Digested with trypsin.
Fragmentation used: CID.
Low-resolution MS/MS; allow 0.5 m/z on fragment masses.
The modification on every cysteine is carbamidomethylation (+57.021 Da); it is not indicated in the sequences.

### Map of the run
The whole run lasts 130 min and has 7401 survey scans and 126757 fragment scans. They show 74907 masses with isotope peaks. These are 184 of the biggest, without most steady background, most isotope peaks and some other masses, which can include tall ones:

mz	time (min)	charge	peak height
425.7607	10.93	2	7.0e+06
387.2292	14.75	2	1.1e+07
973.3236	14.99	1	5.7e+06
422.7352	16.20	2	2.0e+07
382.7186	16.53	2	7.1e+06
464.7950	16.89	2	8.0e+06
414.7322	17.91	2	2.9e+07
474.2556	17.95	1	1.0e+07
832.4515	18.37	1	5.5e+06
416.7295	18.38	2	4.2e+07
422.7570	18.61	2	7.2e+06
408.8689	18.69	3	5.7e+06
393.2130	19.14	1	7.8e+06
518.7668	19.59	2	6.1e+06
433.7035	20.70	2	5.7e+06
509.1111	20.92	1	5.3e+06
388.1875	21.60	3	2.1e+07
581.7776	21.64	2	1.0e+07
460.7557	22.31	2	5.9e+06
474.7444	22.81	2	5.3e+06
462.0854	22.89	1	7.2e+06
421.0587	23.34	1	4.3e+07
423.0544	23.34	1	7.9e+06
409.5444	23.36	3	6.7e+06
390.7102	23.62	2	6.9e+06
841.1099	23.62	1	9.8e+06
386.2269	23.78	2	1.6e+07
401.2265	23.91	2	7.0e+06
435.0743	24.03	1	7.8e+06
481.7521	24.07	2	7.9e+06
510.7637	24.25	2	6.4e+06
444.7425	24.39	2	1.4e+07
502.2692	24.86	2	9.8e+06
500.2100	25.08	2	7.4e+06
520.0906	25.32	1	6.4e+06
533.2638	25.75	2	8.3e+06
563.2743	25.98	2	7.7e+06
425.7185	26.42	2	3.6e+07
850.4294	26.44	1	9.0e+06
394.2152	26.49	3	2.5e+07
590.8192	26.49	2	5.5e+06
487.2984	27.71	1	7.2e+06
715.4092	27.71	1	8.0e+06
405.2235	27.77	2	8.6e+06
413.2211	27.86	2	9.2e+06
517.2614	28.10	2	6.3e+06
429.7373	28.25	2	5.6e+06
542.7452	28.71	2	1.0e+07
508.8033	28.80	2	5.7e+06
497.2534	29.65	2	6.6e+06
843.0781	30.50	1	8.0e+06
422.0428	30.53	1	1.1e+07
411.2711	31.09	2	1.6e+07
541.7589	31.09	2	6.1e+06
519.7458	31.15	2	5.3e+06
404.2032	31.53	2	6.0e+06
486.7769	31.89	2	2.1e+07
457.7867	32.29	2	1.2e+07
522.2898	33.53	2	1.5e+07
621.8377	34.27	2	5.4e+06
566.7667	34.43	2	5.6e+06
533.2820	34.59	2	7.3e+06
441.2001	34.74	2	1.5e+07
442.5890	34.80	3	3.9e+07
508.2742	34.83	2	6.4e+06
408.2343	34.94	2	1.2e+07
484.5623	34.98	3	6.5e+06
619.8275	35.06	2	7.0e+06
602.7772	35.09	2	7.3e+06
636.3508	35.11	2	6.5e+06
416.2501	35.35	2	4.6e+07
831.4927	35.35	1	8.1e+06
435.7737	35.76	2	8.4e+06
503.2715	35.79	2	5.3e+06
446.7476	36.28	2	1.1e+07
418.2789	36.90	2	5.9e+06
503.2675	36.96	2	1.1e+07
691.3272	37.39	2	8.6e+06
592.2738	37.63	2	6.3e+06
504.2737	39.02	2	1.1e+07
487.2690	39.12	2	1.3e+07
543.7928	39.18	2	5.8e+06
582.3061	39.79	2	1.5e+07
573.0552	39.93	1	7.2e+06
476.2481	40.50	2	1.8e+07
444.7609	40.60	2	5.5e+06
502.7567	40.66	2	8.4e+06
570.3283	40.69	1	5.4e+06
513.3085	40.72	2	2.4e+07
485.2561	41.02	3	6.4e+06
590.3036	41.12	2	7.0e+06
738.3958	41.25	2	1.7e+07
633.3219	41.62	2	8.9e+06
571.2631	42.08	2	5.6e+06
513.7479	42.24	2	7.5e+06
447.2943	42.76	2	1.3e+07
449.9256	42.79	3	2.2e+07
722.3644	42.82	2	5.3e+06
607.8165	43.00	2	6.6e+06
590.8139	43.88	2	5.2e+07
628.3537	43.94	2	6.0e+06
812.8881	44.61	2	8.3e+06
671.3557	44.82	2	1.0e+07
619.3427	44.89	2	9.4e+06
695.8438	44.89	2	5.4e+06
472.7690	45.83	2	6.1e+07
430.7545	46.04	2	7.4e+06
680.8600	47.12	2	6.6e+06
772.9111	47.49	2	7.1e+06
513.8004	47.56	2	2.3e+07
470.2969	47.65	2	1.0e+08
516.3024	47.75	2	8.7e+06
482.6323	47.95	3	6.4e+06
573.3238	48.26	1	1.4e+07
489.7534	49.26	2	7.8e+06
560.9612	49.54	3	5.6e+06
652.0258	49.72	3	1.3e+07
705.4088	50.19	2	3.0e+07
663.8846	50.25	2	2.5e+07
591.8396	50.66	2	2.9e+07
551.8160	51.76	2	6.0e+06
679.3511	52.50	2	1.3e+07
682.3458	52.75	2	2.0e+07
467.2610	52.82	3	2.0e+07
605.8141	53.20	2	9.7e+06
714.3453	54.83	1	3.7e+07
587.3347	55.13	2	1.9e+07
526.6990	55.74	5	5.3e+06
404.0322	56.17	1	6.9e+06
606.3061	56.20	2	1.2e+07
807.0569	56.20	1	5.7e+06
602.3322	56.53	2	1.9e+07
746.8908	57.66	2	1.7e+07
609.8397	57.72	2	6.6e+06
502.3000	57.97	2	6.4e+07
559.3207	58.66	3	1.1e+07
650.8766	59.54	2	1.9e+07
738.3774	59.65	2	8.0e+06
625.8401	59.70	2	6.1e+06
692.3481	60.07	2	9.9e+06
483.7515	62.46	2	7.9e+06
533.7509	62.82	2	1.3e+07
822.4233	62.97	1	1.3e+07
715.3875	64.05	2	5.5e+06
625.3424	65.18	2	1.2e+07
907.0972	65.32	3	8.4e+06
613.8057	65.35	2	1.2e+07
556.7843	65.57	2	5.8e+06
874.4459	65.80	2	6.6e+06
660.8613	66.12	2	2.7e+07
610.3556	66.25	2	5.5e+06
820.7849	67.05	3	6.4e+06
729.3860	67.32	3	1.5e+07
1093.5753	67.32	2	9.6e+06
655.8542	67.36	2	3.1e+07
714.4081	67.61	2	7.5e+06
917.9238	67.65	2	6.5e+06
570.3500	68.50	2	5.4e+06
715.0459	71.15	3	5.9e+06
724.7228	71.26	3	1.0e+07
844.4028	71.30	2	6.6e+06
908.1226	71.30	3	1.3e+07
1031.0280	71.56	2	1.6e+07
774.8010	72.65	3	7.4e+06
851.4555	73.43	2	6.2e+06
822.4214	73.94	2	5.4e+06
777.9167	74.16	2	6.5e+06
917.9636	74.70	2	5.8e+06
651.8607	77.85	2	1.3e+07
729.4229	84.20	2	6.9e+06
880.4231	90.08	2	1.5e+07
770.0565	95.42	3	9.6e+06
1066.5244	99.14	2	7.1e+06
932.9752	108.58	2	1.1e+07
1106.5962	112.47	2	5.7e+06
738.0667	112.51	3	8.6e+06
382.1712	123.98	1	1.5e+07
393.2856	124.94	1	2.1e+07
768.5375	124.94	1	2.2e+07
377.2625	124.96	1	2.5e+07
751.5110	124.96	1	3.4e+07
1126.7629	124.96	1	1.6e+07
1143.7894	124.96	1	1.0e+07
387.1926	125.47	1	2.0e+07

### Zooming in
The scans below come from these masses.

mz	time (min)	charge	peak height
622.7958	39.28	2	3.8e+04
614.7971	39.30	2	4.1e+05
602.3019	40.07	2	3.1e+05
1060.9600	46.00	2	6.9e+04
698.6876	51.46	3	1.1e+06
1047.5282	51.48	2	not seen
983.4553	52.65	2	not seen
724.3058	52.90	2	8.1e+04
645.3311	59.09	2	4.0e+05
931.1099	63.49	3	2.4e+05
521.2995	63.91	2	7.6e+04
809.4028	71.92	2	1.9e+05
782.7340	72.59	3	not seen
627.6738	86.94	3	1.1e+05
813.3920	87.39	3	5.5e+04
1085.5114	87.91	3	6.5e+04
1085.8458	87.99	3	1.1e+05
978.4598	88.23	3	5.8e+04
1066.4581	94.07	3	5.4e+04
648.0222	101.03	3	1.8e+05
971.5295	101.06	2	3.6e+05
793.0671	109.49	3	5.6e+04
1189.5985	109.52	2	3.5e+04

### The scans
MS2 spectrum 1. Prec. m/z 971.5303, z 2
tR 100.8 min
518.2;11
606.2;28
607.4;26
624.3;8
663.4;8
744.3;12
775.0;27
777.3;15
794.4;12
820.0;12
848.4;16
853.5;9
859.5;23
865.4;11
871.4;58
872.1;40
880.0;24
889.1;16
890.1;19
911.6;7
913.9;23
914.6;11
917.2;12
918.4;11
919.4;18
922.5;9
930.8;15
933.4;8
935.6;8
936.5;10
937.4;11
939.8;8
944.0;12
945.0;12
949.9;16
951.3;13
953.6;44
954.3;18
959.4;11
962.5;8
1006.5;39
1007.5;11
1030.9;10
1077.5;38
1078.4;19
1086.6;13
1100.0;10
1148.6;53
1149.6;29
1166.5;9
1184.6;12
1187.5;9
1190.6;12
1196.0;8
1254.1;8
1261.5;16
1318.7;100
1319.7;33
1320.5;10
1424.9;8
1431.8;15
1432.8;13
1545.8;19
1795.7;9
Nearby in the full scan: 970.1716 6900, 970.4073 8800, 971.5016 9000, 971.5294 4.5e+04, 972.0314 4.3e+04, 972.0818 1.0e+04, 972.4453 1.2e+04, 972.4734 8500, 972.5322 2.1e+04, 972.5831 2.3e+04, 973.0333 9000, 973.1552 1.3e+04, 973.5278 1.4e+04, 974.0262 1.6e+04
Peptide call: EAPVNIGLAAFDLLEEIK [high]
Ion assignments:
y4 518.2
b6-18 606.2
b6 624.3
b7-18 663.4
y6 744.3
b8-17 777.3
b8 794.4
b9-17 848.4
y7 859.5
b9 865.4
y16^2 871.4
b10-17 919.4
b10 936.5
prec-18^2 962.5
y8 1006.5
y8 13C 1007.5
y9 1077.5
y9 13C 1078.4
y10 1148.6
y10 13C 1149.6
y11 1261.5
y12 1318.7
y12 13C 1319.7
b14 1424.9
y13 1431.8
y13 13C 1432.8
y14 1545.8

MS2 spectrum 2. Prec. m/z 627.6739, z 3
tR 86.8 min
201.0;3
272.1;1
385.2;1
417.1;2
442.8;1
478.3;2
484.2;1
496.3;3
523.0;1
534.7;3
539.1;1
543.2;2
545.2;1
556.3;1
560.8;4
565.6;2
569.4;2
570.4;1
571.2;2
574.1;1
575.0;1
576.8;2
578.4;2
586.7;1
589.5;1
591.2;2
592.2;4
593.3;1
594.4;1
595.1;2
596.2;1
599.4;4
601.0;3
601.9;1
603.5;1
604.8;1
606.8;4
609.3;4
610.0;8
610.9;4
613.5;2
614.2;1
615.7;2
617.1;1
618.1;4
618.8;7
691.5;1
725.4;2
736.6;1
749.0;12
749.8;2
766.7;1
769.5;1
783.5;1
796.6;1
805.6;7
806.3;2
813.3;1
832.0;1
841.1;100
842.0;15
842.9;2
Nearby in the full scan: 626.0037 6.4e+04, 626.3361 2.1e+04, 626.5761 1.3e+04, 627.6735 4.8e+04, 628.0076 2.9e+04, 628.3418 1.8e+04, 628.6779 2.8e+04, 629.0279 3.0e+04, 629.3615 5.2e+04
Peptide call: SIALDIAELADSLHLGSR [high]
Ion assignments:
b2 201.0
y10^2 534.7
y11^2 599.4
b6 613.5
b14^2 725.4
y14^2 749.0
y15^2 805.6
y16^2 841.1

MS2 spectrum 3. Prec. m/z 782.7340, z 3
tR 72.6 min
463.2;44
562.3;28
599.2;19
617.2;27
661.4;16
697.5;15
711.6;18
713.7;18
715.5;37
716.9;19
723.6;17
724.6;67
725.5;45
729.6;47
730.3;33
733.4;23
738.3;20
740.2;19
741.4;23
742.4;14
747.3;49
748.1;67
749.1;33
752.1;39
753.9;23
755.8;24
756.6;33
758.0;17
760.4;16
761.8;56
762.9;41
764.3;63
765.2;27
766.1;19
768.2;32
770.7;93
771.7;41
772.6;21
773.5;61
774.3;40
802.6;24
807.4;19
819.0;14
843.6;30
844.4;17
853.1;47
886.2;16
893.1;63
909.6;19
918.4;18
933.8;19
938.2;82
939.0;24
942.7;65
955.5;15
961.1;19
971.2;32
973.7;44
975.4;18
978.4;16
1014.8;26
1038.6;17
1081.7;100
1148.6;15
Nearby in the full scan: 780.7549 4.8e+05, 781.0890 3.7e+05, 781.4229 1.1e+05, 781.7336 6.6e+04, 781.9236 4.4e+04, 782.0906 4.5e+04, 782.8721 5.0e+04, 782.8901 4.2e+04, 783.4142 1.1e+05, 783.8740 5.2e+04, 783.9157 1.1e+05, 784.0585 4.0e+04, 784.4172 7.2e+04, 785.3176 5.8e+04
Peptide call: ALSEAGLTTESLHFVEVVGSGSR [high]
Ion assignments:
y5 463.2
y6 562.3
y7 661.4
b14^2 729.6
y14^2 752.1
y15^2 802.6
b16^2 843.6
y16^2 853.1
b17^2 893.1
y17^2 909.6
y18^2 938.2
b18^2 942.7
b10-18 955.5
b19^2 971.2
y19^2 973.7
b20^2 1014.8
y21^2 1081.7

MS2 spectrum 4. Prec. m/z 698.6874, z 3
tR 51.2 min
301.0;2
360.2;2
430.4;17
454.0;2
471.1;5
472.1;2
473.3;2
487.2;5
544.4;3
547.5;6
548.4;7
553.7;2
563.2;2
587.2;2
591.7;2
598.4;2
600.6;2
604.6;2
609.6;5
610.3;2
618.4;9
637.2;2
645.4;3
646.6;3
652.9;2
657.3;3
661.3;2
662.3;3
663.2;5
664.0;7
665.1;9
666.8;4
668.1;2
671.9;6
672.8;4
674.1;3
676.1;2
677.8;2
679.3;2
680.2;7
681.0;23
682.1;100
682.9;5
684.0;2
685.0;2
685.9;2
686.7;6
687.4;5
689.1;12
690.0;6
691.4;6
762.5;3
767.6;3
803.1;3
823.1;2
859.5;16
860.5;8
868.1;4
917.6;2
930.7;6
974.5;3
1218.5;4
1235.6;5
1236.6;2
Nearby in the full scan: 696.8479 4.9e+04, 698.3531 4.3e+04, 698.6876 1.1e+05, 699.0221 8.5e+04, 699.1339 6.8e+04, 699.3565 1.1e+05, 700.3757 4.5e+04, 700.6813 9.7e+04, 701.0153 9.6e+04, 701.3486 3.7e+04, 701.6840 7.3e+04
Peptide call: FSSQIKDEEGNPAFAIVNK [high]
Ion assignments:
y3 360.2
y8^2 430.4
y4 473.3
y5 544.4
b5 563.2
b11^2 618.4
b12^2 666.8
y7 762.5
y8 859.5
y8 13C 860.5
b16^2 868.1
y17^2 930.7
b11 1235.6
b11 13C 1236.6

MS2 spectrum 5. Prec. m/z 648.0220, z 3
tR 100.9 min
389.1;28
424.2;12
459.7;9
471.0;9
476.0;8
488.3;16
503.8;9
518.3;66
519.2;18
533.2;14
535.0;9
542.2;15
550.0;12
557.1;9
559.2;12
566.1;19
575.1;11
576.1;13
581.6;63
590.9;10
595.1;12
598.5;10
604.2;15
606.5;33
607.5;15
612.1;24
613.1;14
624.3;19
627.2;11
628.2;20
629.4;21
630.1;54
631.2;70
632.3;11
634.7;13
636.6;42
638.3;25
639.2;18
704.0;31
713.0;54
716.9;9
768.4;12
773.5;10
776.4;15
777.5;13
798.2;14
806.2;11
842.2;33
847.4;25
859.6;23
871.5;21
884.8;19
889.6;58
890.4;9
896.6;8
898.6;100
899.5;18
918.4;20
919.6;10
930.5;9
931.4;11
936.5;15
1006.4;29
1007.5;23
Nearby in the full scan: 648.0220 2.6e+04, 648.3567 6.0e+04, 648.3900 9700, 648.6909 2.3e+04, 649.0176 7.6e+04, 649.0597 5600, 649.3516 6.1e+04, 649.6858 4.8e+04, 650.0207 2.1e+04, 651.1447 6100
The same neutral mass as scan 1, at another charge and at about the same time. The peaks in common include scan 1's b6, b10, y4, y7, y8 and y16^2.
Peptide call: EAPVNIGLAAFDLLEEIK [high]
Ion assignments:
y3 389.1
y4 518.3
y4 13C 519.2
b11^2 542.2
y10^2 575.1
b6 624.3
y5 or y11^2 631.2
b14-18^2 704.0
b14^2 713.0
y14^2 773.5
b8-18 776.4
b16^2 842.2
y7 859.6
y16^2 871.5
b17-18^2 889.6
b17^2 898.6
b10 936.5
y8 1006.4
y8 13C 1007.5

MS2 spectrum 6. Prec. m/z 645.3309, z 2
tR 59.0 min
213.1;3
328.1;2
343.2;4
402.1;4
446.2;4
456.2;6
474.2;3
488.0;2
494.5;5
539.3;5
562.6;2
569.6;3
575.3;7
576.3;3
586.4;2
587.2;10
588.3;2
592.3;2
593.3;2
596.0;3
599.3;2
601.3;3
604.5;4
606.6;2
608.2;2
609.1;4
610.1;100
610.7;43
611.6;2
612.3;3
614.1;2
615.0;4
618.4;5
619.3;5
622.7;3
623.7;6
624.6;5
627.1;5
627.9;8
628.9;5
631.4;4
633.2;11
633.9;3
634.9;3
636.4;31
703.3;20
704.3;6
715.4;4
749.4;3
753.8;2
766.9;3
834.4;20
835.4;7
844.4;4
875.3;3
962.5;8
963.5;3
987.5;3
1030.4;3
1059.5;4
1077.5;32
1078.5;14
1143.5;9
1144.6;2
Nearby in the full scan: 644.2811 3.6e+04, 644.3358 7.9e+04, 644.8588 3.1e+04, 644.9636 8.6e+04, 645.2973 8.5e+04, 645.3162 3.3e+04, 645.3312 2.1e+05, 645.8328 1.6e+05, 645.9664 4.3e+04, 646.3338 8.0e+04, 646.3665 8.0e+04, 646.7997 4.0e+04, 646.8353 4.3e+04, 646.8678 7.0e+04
Peptide call: VIDGAMGAEWLK [high]
Ion assignments:
b2 213.1
b3 328.1
y3 446.2
b5 456.2
y10^2 539.3
y4 575.3
y4 13C 576.3
b6 587.2
b6 13C 588.3
prec-18^2 636.4
y6 703.3
y6 13C 704.3
b8 715.4
y7 834.4
y7 13C 835.4
b9 844.4
y9 962.5
y9 13C 963.5
b10 1030.4
y10-18 1059.5
y10 1077.5
y10 13C 1078.5
b11 1143.5
b11 13C 1144.6

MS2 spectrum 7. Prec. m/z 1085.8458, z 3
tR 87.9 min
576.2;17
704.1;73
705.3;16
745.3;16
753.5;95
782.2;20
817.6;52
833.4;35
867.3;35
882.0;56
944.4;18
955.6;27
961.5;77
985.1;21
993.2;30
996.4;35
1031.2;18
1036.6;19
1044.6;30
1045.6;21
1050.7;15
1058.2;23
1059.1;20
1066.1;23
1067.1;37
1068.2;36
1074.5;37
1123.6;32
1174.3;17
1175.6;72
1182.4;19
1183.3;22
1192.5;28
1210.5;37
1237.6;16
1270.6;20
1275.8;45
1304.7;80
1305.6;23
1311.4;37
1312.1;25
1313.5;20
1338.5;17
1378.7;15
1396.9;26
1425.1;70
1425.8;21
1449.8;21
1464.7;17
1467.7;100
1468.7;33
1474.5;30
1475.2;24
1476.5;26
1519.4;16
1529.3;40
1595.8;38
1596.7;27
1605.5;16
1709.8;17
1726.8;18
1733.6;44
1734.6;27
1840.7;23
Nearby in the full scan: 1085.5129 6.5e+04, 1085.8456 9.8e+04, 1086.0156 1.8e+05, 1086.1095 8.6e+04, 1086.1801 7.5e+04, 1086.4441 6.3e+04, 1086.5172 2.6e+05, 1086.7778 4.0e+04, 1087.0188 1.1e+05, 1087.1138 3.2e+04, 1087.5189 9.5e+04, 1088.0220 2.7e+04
Peptide call: CFVGGLAWATDDHNLQQAFSQYGEILDAK isolated at M+1 [fairly high]
Ion assignments:
y7 745.3
b9-18 or y26-18^3 944.4
b18^2 993.2
y9 1036.6
y10 1123.6
b21^2 1174.3
y21^2 1182.4
y11 1270.6
y22^2 1275.8
y23^2 1311.4
y26^2 1425.1
y27^2 1474.5
b27^2 1519.4

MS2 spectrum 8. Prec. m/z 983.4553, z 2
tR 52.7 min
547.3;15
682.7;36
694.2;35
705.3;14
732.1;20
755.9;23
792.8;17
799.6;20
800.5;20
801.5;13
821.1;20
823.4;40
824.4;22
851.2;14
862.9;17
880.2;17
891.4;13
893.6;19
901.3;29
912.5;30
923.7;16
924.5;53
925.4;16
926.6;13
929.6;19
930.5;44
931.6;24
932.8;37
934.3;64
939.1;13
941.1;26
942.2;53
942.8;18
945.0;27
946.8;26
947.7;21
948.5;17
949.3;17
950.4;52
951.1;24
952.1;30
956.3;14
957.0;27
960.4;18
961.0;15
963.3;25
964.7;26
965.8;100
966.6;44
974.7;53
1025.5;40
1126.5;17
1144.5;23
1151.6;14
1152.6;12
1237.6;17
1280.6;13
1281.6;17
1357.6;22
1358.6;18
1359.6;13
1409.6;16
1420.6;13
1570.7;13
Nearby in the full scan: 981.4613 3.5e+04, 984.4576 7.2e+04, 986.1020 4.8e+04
Peptide call: QLDEAEENLTEFQQSGK [high]
Ion assignments:
y5 547.3
y6 694.2
y12^2 705.3
y7 823.4
y7 13C 824.4
y15^2 862.9
y8 924.5
y8 13C 925.4
prec-18^2 974.7
b9-17 1025.5
b10-17 1126.5
y10 1151.6
y10 13C 1152.6
y11 1280.6
y12 1409.6

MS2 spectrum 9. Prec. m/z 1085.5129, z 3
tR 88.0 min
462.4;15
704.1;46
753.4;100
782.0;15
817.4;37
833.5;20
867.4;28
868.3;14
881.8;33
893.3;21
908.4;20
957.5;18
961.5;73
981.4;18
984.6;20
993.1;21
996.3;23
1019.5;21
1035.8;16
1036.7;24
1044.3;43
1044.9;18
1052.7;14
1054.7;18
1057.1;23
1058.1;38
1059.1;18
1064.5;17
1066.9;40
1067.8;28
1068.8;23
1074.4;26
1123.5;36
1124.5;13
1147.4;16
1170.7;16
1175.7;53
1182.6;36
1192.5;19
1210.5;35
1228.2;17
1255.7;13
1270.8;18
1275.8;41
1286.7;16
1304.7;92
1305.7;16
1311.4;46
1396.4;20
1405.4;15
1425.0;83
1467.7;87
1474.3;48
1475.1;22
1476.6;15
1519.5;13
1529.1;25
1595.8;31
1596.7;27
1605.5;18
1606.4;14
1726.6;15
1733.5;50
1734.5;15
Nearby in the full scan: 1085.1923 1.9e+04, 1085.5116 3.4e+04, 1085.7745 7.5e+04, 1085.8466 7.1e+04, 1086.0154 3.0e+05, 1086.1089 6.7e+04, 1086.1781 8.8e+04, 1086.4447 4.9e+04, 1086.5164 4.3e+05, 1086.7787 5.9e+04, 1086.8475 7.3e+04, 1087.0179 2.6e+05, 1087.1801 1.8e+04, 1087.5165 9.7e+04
Peptide call: CFVGGLAWATDDHNLQQAFSQYGEILDAK [high]
Ion assignments:
b16^2 893.3
y8 908.4
b17^2 957.5
y17^2 981.4
b18^2 993.1
y9-17 1019.5
y9 1036.7
b19^2 1066.9
y10 1123.5
y10 13C 1124.5
y20^2 1147.4
y21^2 1182.6
b22^2 1255.7
y11 1270.8
y22^2 1275.8
y23^2 1311.4
y25^2 or b25-18^2 1396.4
b25^2 1405.4
y26^2 1425.0
y27^2 1474.3
b27^2 1519.5

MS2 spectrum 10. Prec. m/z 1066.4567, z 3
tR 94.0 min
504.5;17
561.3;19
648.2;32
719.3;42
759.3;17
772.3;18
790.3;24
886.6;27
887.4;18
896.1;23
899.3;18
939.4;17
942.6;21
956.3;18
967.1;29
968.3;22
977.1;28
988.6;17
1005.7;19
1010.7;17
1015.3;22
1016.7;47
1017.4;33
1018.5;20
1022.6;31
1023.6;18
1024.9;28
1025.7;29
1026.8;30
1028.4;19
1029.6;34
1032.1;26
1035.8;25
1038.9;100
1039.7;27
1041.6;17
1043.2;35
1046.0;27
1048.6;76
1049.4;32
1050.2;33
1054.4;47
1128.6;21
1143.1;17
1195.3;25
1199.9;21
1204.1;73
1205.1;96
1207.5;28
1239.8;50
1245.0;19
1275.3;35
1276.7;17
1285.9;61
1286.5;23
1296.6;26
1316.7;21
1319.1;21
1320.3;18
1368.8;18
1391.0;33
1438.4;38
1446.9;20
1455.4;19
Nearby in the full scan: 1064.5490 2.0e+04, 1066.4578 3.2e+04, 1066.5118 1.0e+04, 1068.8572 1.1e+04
Peptide call: AYSASFYPCMDILYECYEDVASGSEIR isolated at M+1 [fairly high]
Ion assignments:
y5 561.3
y6 648.2
y7 719.3
b7-18 772.3
b7 790.3
y15^2 896.1
y20^2 1204.1
y11-18 1207.5
b20^2 1239.8
b21^2 1275.3
y21^2 1285.9
b24^2 1391.0
y24^2 1438.4
b25^2 1455.4

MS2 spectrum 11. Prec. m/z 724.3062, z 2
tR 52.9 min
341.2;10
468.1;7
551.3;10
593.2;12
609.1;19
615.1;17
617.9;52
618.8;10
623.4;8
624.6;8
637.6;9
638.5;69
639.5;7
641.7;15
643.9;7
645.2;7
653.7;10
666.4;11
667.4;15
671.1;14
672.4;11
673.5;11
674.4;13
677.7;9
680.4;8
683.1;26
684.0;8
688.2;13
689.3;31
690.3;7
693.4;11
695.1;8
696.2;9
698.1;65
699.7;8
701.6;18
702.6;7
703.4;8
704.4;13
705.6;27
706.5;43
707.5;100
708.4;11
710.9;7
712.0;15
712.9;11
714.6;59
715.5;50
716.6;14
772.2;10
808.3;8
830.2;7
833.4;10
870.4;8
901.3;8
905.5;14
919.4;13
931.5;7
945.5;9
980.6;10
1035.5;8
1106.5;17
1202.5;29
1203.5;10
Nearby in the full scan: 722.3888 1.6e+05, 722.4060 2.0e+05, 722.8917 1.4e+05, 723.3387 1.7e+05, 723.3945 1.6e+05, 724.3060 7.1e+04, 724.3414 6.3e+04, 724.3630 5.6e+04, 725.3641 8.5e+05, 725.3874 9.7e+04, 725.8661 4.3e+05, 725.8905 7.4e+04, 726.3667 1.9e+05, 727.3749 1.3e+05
Peptide call: NMDEDEVFSYAK [fairly high]
Ion assignments:
y4 468.1
y5 615.1
y11^2 667.4
b7 833.4
y10 1202.5
y10 13C 1203.5

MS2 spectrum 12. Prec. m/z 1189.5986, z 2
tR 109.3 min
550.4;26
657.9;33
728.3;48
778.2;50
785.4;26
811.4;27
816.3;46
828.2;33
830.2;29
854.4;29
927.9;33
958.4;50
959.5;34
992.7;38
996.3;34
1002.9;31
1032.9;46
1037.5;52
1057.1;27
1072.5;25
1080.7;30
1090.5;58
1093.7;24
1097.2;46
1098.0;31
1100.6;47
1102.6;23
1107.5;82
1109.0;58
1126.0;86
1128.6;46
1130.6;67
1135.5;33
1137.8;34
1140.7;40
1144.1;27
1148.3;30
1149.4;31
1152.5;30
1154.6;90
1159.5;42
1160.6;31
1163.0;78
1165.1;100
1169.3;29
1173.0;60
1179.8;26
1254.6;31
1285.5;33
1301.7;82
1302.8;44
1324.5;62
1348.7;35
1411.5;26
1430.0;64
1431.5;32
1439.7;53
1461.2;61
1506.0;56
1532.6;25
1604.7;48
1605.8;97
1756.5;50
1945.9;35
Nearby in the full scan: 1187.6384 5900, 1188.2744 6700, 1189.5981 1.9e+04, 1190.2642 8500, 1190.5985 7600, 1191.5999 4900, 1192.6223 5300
Peptide call: DVLDGSSVGFVETIENDLAQLR isolated at M+1 [low]
Ion assignments:
y7-18 811.4
b9 830.2
y8 958.4
y8 13C 959.5
prec-18^2 1179.8
y11 1301.7
y11 13C 1302.8
y14 1604.7

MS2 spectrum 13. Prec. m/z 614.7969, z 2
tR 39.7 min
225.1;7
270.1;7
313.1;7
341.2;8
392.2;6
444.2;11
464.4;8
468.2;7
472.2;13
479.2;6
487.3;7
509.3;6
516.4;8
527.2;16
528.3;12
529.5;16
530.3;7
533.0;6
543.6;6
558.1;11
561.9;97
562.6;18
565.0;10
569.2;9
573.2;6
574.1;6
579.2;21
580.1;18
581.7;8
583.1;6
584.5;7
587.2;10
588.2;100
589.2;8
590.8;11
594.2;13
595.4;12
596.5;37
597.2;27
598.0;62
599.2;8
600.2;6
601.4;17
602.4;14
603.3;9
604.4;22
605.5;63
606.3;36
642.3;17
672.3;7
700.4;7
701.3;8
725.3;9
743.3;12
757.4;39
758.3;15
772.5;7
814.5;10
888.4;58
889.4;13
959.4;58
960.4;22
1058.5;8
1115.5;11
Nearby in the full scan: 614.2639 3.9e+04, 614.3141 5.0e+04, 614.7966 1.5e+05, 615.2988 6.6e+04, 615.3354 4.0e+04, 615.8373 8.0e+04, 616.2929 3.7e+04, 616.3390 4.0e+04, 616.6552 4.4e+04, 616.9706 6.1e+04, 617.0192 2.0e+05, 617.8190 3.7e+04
Peptide call: IGVAMDYSASSK [high]
Ion assignments:
b3 270.1
b4 341.2
y4 392.2
a5 444.2
b5 472.2
y5 479.2
b6-18 569.2
b6 587.2
prec-18^2 605.5
y6 642.3
y7 757.4
y7 13C 758.3
y8 888.4
y8 13C 889.4
y9 959.4
y9 13C 960.4
y10 1058.5
y11 1115.5

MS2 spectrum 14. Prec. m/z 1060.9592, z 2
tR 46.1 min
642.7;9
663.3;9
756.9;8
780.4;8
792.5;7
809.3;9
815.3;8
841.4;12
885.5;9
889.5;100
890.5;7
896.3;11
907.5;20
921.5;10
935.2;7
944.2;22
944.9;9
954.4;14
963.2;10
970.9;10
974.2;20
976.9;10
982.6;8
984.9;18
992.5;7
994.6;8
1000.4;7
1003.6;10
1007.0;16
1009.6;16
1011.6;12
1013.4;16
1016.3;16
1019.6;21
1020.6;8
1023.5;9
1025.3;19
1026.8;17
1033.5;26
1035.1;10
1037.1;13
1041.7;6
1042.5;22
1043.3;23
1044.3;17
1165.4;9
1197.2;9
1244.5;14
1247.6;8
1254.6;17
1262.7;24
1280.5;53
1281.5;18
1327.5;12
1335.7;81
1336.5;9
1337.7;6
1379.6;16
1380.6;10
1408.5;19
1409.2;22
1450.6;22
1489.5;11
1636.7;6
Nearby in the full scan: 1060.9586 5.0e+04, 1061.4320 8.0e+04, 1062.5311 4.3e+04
Peptide call: YAYSGEAVDDEEESQSLTK [high]
Ion assignments:
y6 663.3
y7 792.5
b8 841.4
y8 921.5
y17^2 944.2
y9-17 1033.5
y10 1165.4
y11 1280.5
y11 13C 1281.5
y12 1379.6
y12 13C 1380.6
y13 1450.6
y15 1636.7

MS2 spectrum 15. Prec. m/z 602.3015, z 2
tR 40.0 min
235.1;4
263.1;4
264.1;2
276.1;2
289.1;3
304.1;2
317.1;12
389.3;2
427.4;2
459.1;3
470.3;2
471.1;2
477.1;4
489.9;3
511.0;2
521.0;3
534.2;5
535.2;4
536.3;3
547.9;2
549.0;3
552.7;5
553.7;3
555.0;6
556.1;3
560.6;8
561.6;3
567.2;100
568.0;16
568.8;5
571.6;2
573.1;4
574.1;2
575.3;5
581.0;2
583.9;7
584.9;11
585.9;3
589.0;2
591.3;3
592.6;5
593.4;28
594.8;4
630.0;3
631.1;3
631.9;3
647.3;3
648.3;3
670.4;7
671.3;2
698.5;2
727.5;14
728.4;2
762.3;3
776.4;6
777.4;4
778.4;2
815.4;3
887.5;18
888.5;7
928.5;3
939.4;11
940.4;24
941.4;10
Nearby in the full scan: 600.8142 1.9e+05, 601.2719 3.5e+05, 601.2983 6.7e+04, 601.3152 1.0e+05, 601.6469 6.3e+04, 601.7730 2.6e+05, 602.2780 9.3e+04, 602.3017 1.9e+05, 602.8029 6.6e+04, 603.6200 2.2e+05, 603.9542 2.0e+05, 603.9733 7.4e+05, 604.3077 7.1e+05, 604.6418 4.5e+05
Peptide call: CGVCGPALITR [high]
Ion assignments:
y2 276.1
a3 289.1
b3 317.1
y3 389.3
b4-18 459.1
b4 477.1
b5 534.2
prec-18^2 593.4
y6 670.4
y6 13C 671.3
y7 727.5
y7 13C 728.4
b8 815.4
y8 887.5
y8 13C 888.5
b9 928.5

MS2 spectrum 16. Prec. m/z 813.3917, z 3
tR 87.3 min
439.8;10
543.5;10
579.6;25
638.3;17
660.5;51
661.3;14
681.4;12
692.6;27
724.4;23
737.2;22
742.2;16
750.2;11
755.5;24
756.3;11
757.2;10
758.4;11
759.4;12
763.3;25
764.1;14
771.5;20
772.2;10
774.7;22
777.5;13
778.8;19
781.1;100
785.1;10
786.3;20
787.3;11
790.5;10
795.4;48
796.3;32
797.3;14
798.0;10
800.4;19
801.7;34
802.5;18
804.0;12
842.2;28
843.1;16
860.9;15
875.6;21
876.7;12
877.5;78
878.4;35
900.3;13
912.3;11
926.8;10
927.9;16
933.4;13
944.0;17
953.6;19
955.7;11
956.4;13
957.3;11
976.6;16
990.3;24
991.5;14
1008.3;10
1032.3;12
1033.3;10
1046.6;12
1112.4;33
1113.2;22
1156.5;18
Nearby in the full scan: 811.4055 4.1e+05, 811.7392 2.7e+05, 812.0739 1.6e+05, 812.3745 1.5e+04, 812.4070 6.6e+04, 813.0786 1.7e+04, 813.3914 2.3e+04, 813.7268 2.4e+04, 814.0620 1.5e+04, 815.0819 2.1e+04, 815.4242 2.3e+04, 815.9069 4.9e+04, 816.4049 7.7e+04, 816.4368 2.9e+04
Peptide call: DPICEDIIEAYQIPVNSFADK isolated at M+1 [fairly high]
Ion assignments:
b11^2 660.5
y6 681.4
b12^2 724.4
b13^2 781.1
y14^2 798.0
y8 877.5
y8 13C 878.4
b8 956.4
y17^2 976.6
b10 1156.5

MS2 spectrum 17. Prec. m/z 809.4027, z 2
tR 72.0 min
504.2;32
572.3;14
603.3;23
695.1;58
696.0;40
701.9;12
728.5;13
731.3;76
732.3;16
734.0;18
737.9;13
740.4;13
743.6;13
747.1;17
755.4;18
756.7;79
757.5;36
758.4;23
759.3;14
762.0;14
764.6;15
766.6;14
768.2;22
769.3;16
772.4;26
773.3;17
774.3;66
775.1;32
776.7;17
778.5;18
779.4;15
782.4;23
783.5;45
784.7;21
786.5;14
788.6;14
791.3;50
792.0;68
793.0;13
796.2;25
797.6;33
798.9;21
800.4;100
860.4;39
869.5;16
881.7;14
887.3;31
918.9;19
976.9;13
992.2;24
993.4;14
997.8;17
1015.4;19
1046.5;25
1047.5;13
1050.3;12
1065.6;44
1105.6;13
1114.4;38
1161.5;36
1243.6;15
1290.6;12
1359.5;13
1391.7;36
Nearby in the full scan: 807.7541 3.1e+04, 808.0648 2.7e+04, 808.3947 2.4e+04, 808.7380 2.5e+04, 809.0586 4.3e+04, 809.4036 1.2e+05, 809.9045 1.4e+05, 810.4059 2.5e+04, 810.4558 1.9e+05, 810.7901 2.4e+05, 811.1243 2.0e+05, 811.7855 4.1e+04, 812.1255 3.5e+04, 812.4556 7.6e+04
Peptide call: LLTEDWEGAVEDLK [high]
Ion assignments:
y4 504.2
b5 572.3
y5 603.3
y7 731.3
y7 13C 732.3
b6-18 740.4
prec-18^2 800.4
y8 860.4
b7 887.3
b9 1015.4
y9 1046.5
y9 13C 1047.5
b10 1114.4
y10 1161.5
b11 1243.6
y11 1290.6
y12 1391.7

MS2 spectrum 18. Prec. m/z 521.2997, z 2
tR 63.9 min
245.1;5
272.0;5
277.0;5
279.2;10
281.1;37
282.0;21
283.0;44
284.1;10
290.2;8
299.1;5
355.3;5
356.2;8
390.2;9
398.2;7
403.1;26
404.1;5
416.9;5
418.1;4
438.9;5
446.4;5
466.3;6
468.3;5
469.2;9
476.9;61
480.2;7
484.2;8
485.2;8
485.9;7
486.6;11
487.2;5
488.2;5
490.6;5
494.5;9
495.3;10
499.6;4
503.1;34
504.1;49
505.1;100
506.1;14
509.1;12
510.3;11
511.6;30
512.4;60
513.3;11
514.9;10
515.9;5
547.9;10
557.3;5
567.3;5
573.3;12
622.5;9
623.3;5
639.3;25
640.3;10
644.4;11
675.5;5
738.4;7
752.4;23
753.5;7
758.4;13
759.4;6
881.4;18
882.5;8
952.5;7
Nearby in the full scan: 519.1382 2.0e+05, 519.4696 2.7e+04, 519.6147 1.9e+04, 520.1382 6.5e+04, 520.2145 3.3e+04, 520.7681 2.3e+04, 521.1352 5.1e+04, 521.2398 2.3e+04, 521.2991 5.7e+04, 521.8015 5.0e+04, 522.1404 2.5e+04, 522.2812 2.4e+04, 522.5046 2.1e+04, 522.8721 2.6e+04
Peptide call: ALVNAGLIEAA [high]
Ion assignments:
y3-18 272.0
b3 284.1
y3 290.2
b4 398.2
y4 403.1
y4 13C 404.1
b5 469.2
prec-18^2 512.4
y6 573.3
b7 639.3
b7 13C 640.3
y7 644.4
b8 752.4
b8 13C 753.5
y8 758.4
y8 13C 759.4
b9 881.4
b9 13C 882.5

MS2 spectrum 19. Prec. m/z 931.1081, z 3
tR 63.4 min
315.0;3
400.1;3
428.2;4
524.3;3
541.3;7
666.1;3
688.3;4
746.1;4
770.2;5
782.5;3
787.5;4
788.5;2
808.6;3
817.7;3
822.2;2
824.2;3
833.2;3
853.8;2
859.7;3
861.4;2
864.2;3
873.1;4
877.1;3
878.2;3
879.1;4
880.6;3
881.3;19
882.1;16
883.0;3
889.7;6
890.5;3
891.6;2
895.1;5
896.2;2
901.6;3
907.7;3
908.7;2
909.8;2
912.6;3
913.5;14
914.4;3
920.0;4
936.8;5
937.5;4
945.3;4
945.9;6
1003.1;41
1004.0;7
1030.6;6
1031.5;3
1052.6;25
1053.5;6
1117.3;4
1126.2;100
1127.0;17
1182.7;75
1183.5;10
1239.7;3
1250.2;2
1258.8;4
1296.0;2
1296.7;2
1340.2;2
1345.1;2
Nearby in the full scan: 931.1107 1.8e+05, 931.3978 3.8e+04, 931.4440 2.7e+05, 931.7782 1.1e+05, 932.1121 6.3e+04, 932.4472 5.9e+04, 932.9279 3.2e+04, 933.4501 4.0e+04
Peptide call: ISNIIFVDQPTGTGFSYSSDDRDTR [high]
Ion assignments:
b4 428.2
b5-17 524.3
b5 541.3
b6 688.3
y14^2 782.5
b7 787.5
b7 13C 788.5
y16^2 881.3
y17^2 945.3
y18^2 1003.1
b9 1030.6
b9 13C 1031.5
y19^2 1052.6
y20^2 1126.2
y21^2 1182.7

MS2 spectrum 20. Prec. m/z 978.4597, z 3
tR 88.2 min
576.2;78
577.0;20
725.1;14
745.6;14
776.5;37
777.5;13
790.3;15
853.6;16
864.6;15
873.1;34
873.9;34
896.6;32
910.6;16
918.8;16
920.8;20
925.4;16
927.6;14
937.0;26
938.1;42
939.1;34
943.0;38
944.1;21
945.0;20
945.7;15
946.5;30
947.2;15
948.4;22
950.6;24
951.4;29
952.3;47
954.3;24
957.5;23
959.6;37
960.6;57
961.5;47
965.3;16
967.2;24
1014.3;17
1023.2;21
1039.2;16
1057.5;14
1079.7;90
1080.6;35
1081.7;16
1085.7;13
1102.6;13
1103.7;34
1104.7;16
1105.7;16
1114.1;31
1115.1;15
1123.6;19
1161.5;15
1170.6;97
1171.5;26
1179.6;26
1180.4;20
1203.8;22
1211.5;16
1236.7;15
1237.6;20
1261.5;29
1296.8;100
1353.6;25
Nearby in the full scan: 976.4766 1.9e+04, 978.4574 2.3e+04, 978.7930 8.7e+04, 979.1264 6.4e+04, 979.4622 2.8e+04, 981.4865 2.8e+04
Peptide call: DLIADSIETVMGAQHYDANISIPGCDK [fairly high]
Ion assignments:
y5 576.2
y5 13C 577.0
y13^2 745.6
y7 776.5
y7 13C 777.5
b16^2 873.1
y16^2 873.9
b19^2 1023.2
y19^2 1039.2
b10 1057.5
b20^2 1079.7
y20^2 1103.7
b11-18 or b22-18^2 1170.6
b22^2 1179.6
y22^2 1203.8
y23^2 1261.5
y24^2 1296.8
y25^2 1353.6

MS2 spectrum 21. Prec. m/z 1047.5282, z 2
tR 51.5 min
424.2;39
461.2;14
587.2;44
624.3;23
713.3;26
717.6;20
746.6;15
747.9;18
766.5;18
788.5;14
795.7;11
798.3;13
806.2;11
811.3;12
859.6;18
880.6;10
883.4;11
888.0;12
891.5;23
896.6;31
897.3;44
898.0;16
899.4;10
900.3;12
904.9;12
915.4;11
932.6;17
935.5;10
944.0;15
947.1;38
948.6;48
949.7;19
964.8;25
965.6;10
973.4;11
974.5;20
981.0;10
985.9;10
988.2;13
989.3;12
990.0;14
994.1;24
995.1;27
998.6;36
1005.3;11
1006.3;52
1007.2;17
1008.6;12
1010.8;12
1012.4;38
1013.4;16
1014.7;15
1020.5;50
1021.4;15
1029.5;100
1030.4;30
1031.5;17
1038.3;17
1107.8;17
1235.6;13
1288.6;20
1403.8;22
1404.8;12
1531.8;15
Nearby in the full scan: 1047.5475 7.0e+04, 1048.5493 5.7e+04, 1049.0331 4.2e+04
Peptide call: FSSQIKDEEGNPAFAIVNK [high]
Ion assignments:
y14^2 766.5
b7-18 788.5
b7 806.2
y8 859.6
b8 935.5
b11 1235.6
y12 1288.6
y13 or b13 1403.8
y14 1531.8

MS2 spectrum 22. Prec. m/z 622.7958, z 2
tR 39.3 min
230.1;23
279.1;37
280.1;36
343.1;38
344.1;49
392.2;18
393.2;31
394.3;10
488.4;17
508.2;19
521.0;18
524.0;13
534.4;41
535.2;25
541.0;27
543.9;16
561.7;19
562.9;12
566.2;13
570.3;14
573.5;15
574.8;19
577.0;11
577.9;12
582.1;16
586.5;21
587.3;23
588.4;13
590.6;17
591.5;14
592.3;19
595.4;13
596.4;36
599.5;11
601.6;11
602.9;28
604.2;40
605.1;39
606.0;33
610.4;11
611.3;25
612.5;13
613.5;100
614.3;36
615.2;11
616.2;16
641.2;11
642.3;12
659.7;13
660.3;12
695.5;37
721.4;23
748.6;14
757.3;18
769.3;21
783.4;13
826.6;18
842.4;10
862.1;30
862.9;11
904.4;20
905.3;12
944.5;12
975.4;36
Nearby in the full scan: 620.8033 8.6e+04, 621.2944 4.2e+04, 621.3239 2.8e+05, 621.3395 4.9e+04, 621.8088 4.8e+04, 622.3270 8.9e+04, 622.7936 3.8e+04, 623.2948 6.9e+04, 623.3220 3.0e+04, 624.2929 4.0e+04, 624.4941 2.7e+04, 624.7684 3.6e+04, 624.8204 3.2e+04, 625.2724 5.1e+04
Against scan 13, the neutral mass is about 16.00 Da heavier. Recurring here: that scan's y4, y6 and y7. Shifted by that mass: that scan's y8 to 904.4, y9 to 975.4.
Peptide call: IGVAM[+15.9949]DYSASSK [high]
Ion assignments:
y4 392.2
b5 or y9^2 488.4
y11^2 566.2
prec-18^2 613.5
y6 642.3
y7 757.3
y8 904.4
y8 13C 905.3
y9 975.4

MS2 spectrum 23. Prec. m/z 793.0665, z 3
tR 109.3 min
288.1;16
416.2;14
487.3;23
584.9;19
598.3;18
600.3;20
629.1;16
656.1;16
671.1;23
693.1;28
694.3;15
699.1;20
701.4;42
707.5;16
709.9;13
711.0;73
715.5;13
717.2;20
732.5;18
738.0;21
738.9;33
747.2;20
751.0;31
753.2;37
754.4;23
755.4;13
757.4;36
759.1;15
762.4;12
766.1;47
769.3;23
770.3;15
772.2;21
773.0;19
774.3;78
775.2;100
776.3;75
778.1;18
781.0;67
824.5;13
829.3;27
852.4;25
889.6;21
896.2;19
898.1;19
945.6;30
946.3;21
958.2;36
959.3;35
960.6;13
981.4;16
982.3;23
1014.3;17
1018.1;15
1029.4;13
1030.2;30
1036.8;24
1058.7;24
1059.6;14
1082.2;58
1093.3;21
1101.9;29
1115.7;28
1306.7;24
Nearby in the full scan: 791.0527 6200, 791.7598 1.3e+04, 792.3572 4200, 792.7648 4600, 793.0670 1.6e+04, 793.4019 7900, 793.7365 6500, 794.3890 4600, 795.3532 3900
Peptide call: DVLDGSSVGFVETIENDLAQLR [high]
Ion assignments:
y2 288.1
y3 416.2
y4 487.3
y5 600.3
b7-18 656.1
y12^2 or b14-18^2 701.4
y6 715.5
y13^2 774.3
b15^2 775.2
y7 829.3
y15^2 852.4
b17^2 889.6
y16^2 896.2
b18^2 945.6
y8 958.2
b19^2 981.4
y20^2 1082.2
b21^2 1101.9
b13 1306.7

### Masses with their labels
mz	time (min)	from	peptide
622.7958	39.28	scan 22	IGVAM[+15.9949]DYSASSK
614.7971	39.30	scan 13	IGVAMDYSASSK
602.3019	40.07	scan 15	CGVCGPALITR
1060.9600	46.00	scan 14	YAYSGEAVDDEEESQSLTK
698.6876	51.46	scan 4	FSSQIKDEEGNPAFAIVNK
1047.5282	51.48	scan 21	FSSQIKDEEGNPAFAIVNK
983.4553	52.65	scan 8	QLDEAEENLTEFQQSGK
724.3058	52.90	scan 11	NMDEDEVFSYAK
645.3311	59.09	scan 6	VIDGAMGAEWLK
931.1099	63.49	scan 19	ISNIIFVDQPTGTGFSYSSDDRDTR
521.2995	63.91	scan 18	ALVNAGLIEAA
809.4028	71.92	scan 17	LLTEDWEGAVEDLK
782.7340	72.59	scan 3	ALSEAGLTTESLHFVEVVGSGSR
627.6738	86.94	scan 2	SIALDIAELADSLHLGSR
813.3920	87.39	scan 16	DPICEDIIEAYQIPVNSFADK isolated at M+1
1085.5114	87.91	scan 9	CFVGGLAWATDDHNLQQAFSQYGEILDAK
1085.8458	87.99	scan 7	CFVGGLAWATDDHNLQQAFSQYGEILDAK isolated at M+1
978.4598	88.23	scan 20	DLIADSIETVMGAQHYDANISIPGCDK
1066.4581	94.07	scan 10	AYSASFYPCMDILYECYEDVASGSEIR isolated at M+1
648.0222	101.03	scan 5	EAPVNIGLAAFDLLEEIK
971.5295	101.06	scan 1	EAPVNIGLAAFDLLEEIK
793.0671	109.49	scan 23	DVLDGSSVGFVETIENDLAQLR
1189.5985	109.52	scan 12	DVLDGSSVGFVETIENDLAQLR isolated at M+1 (uncertain)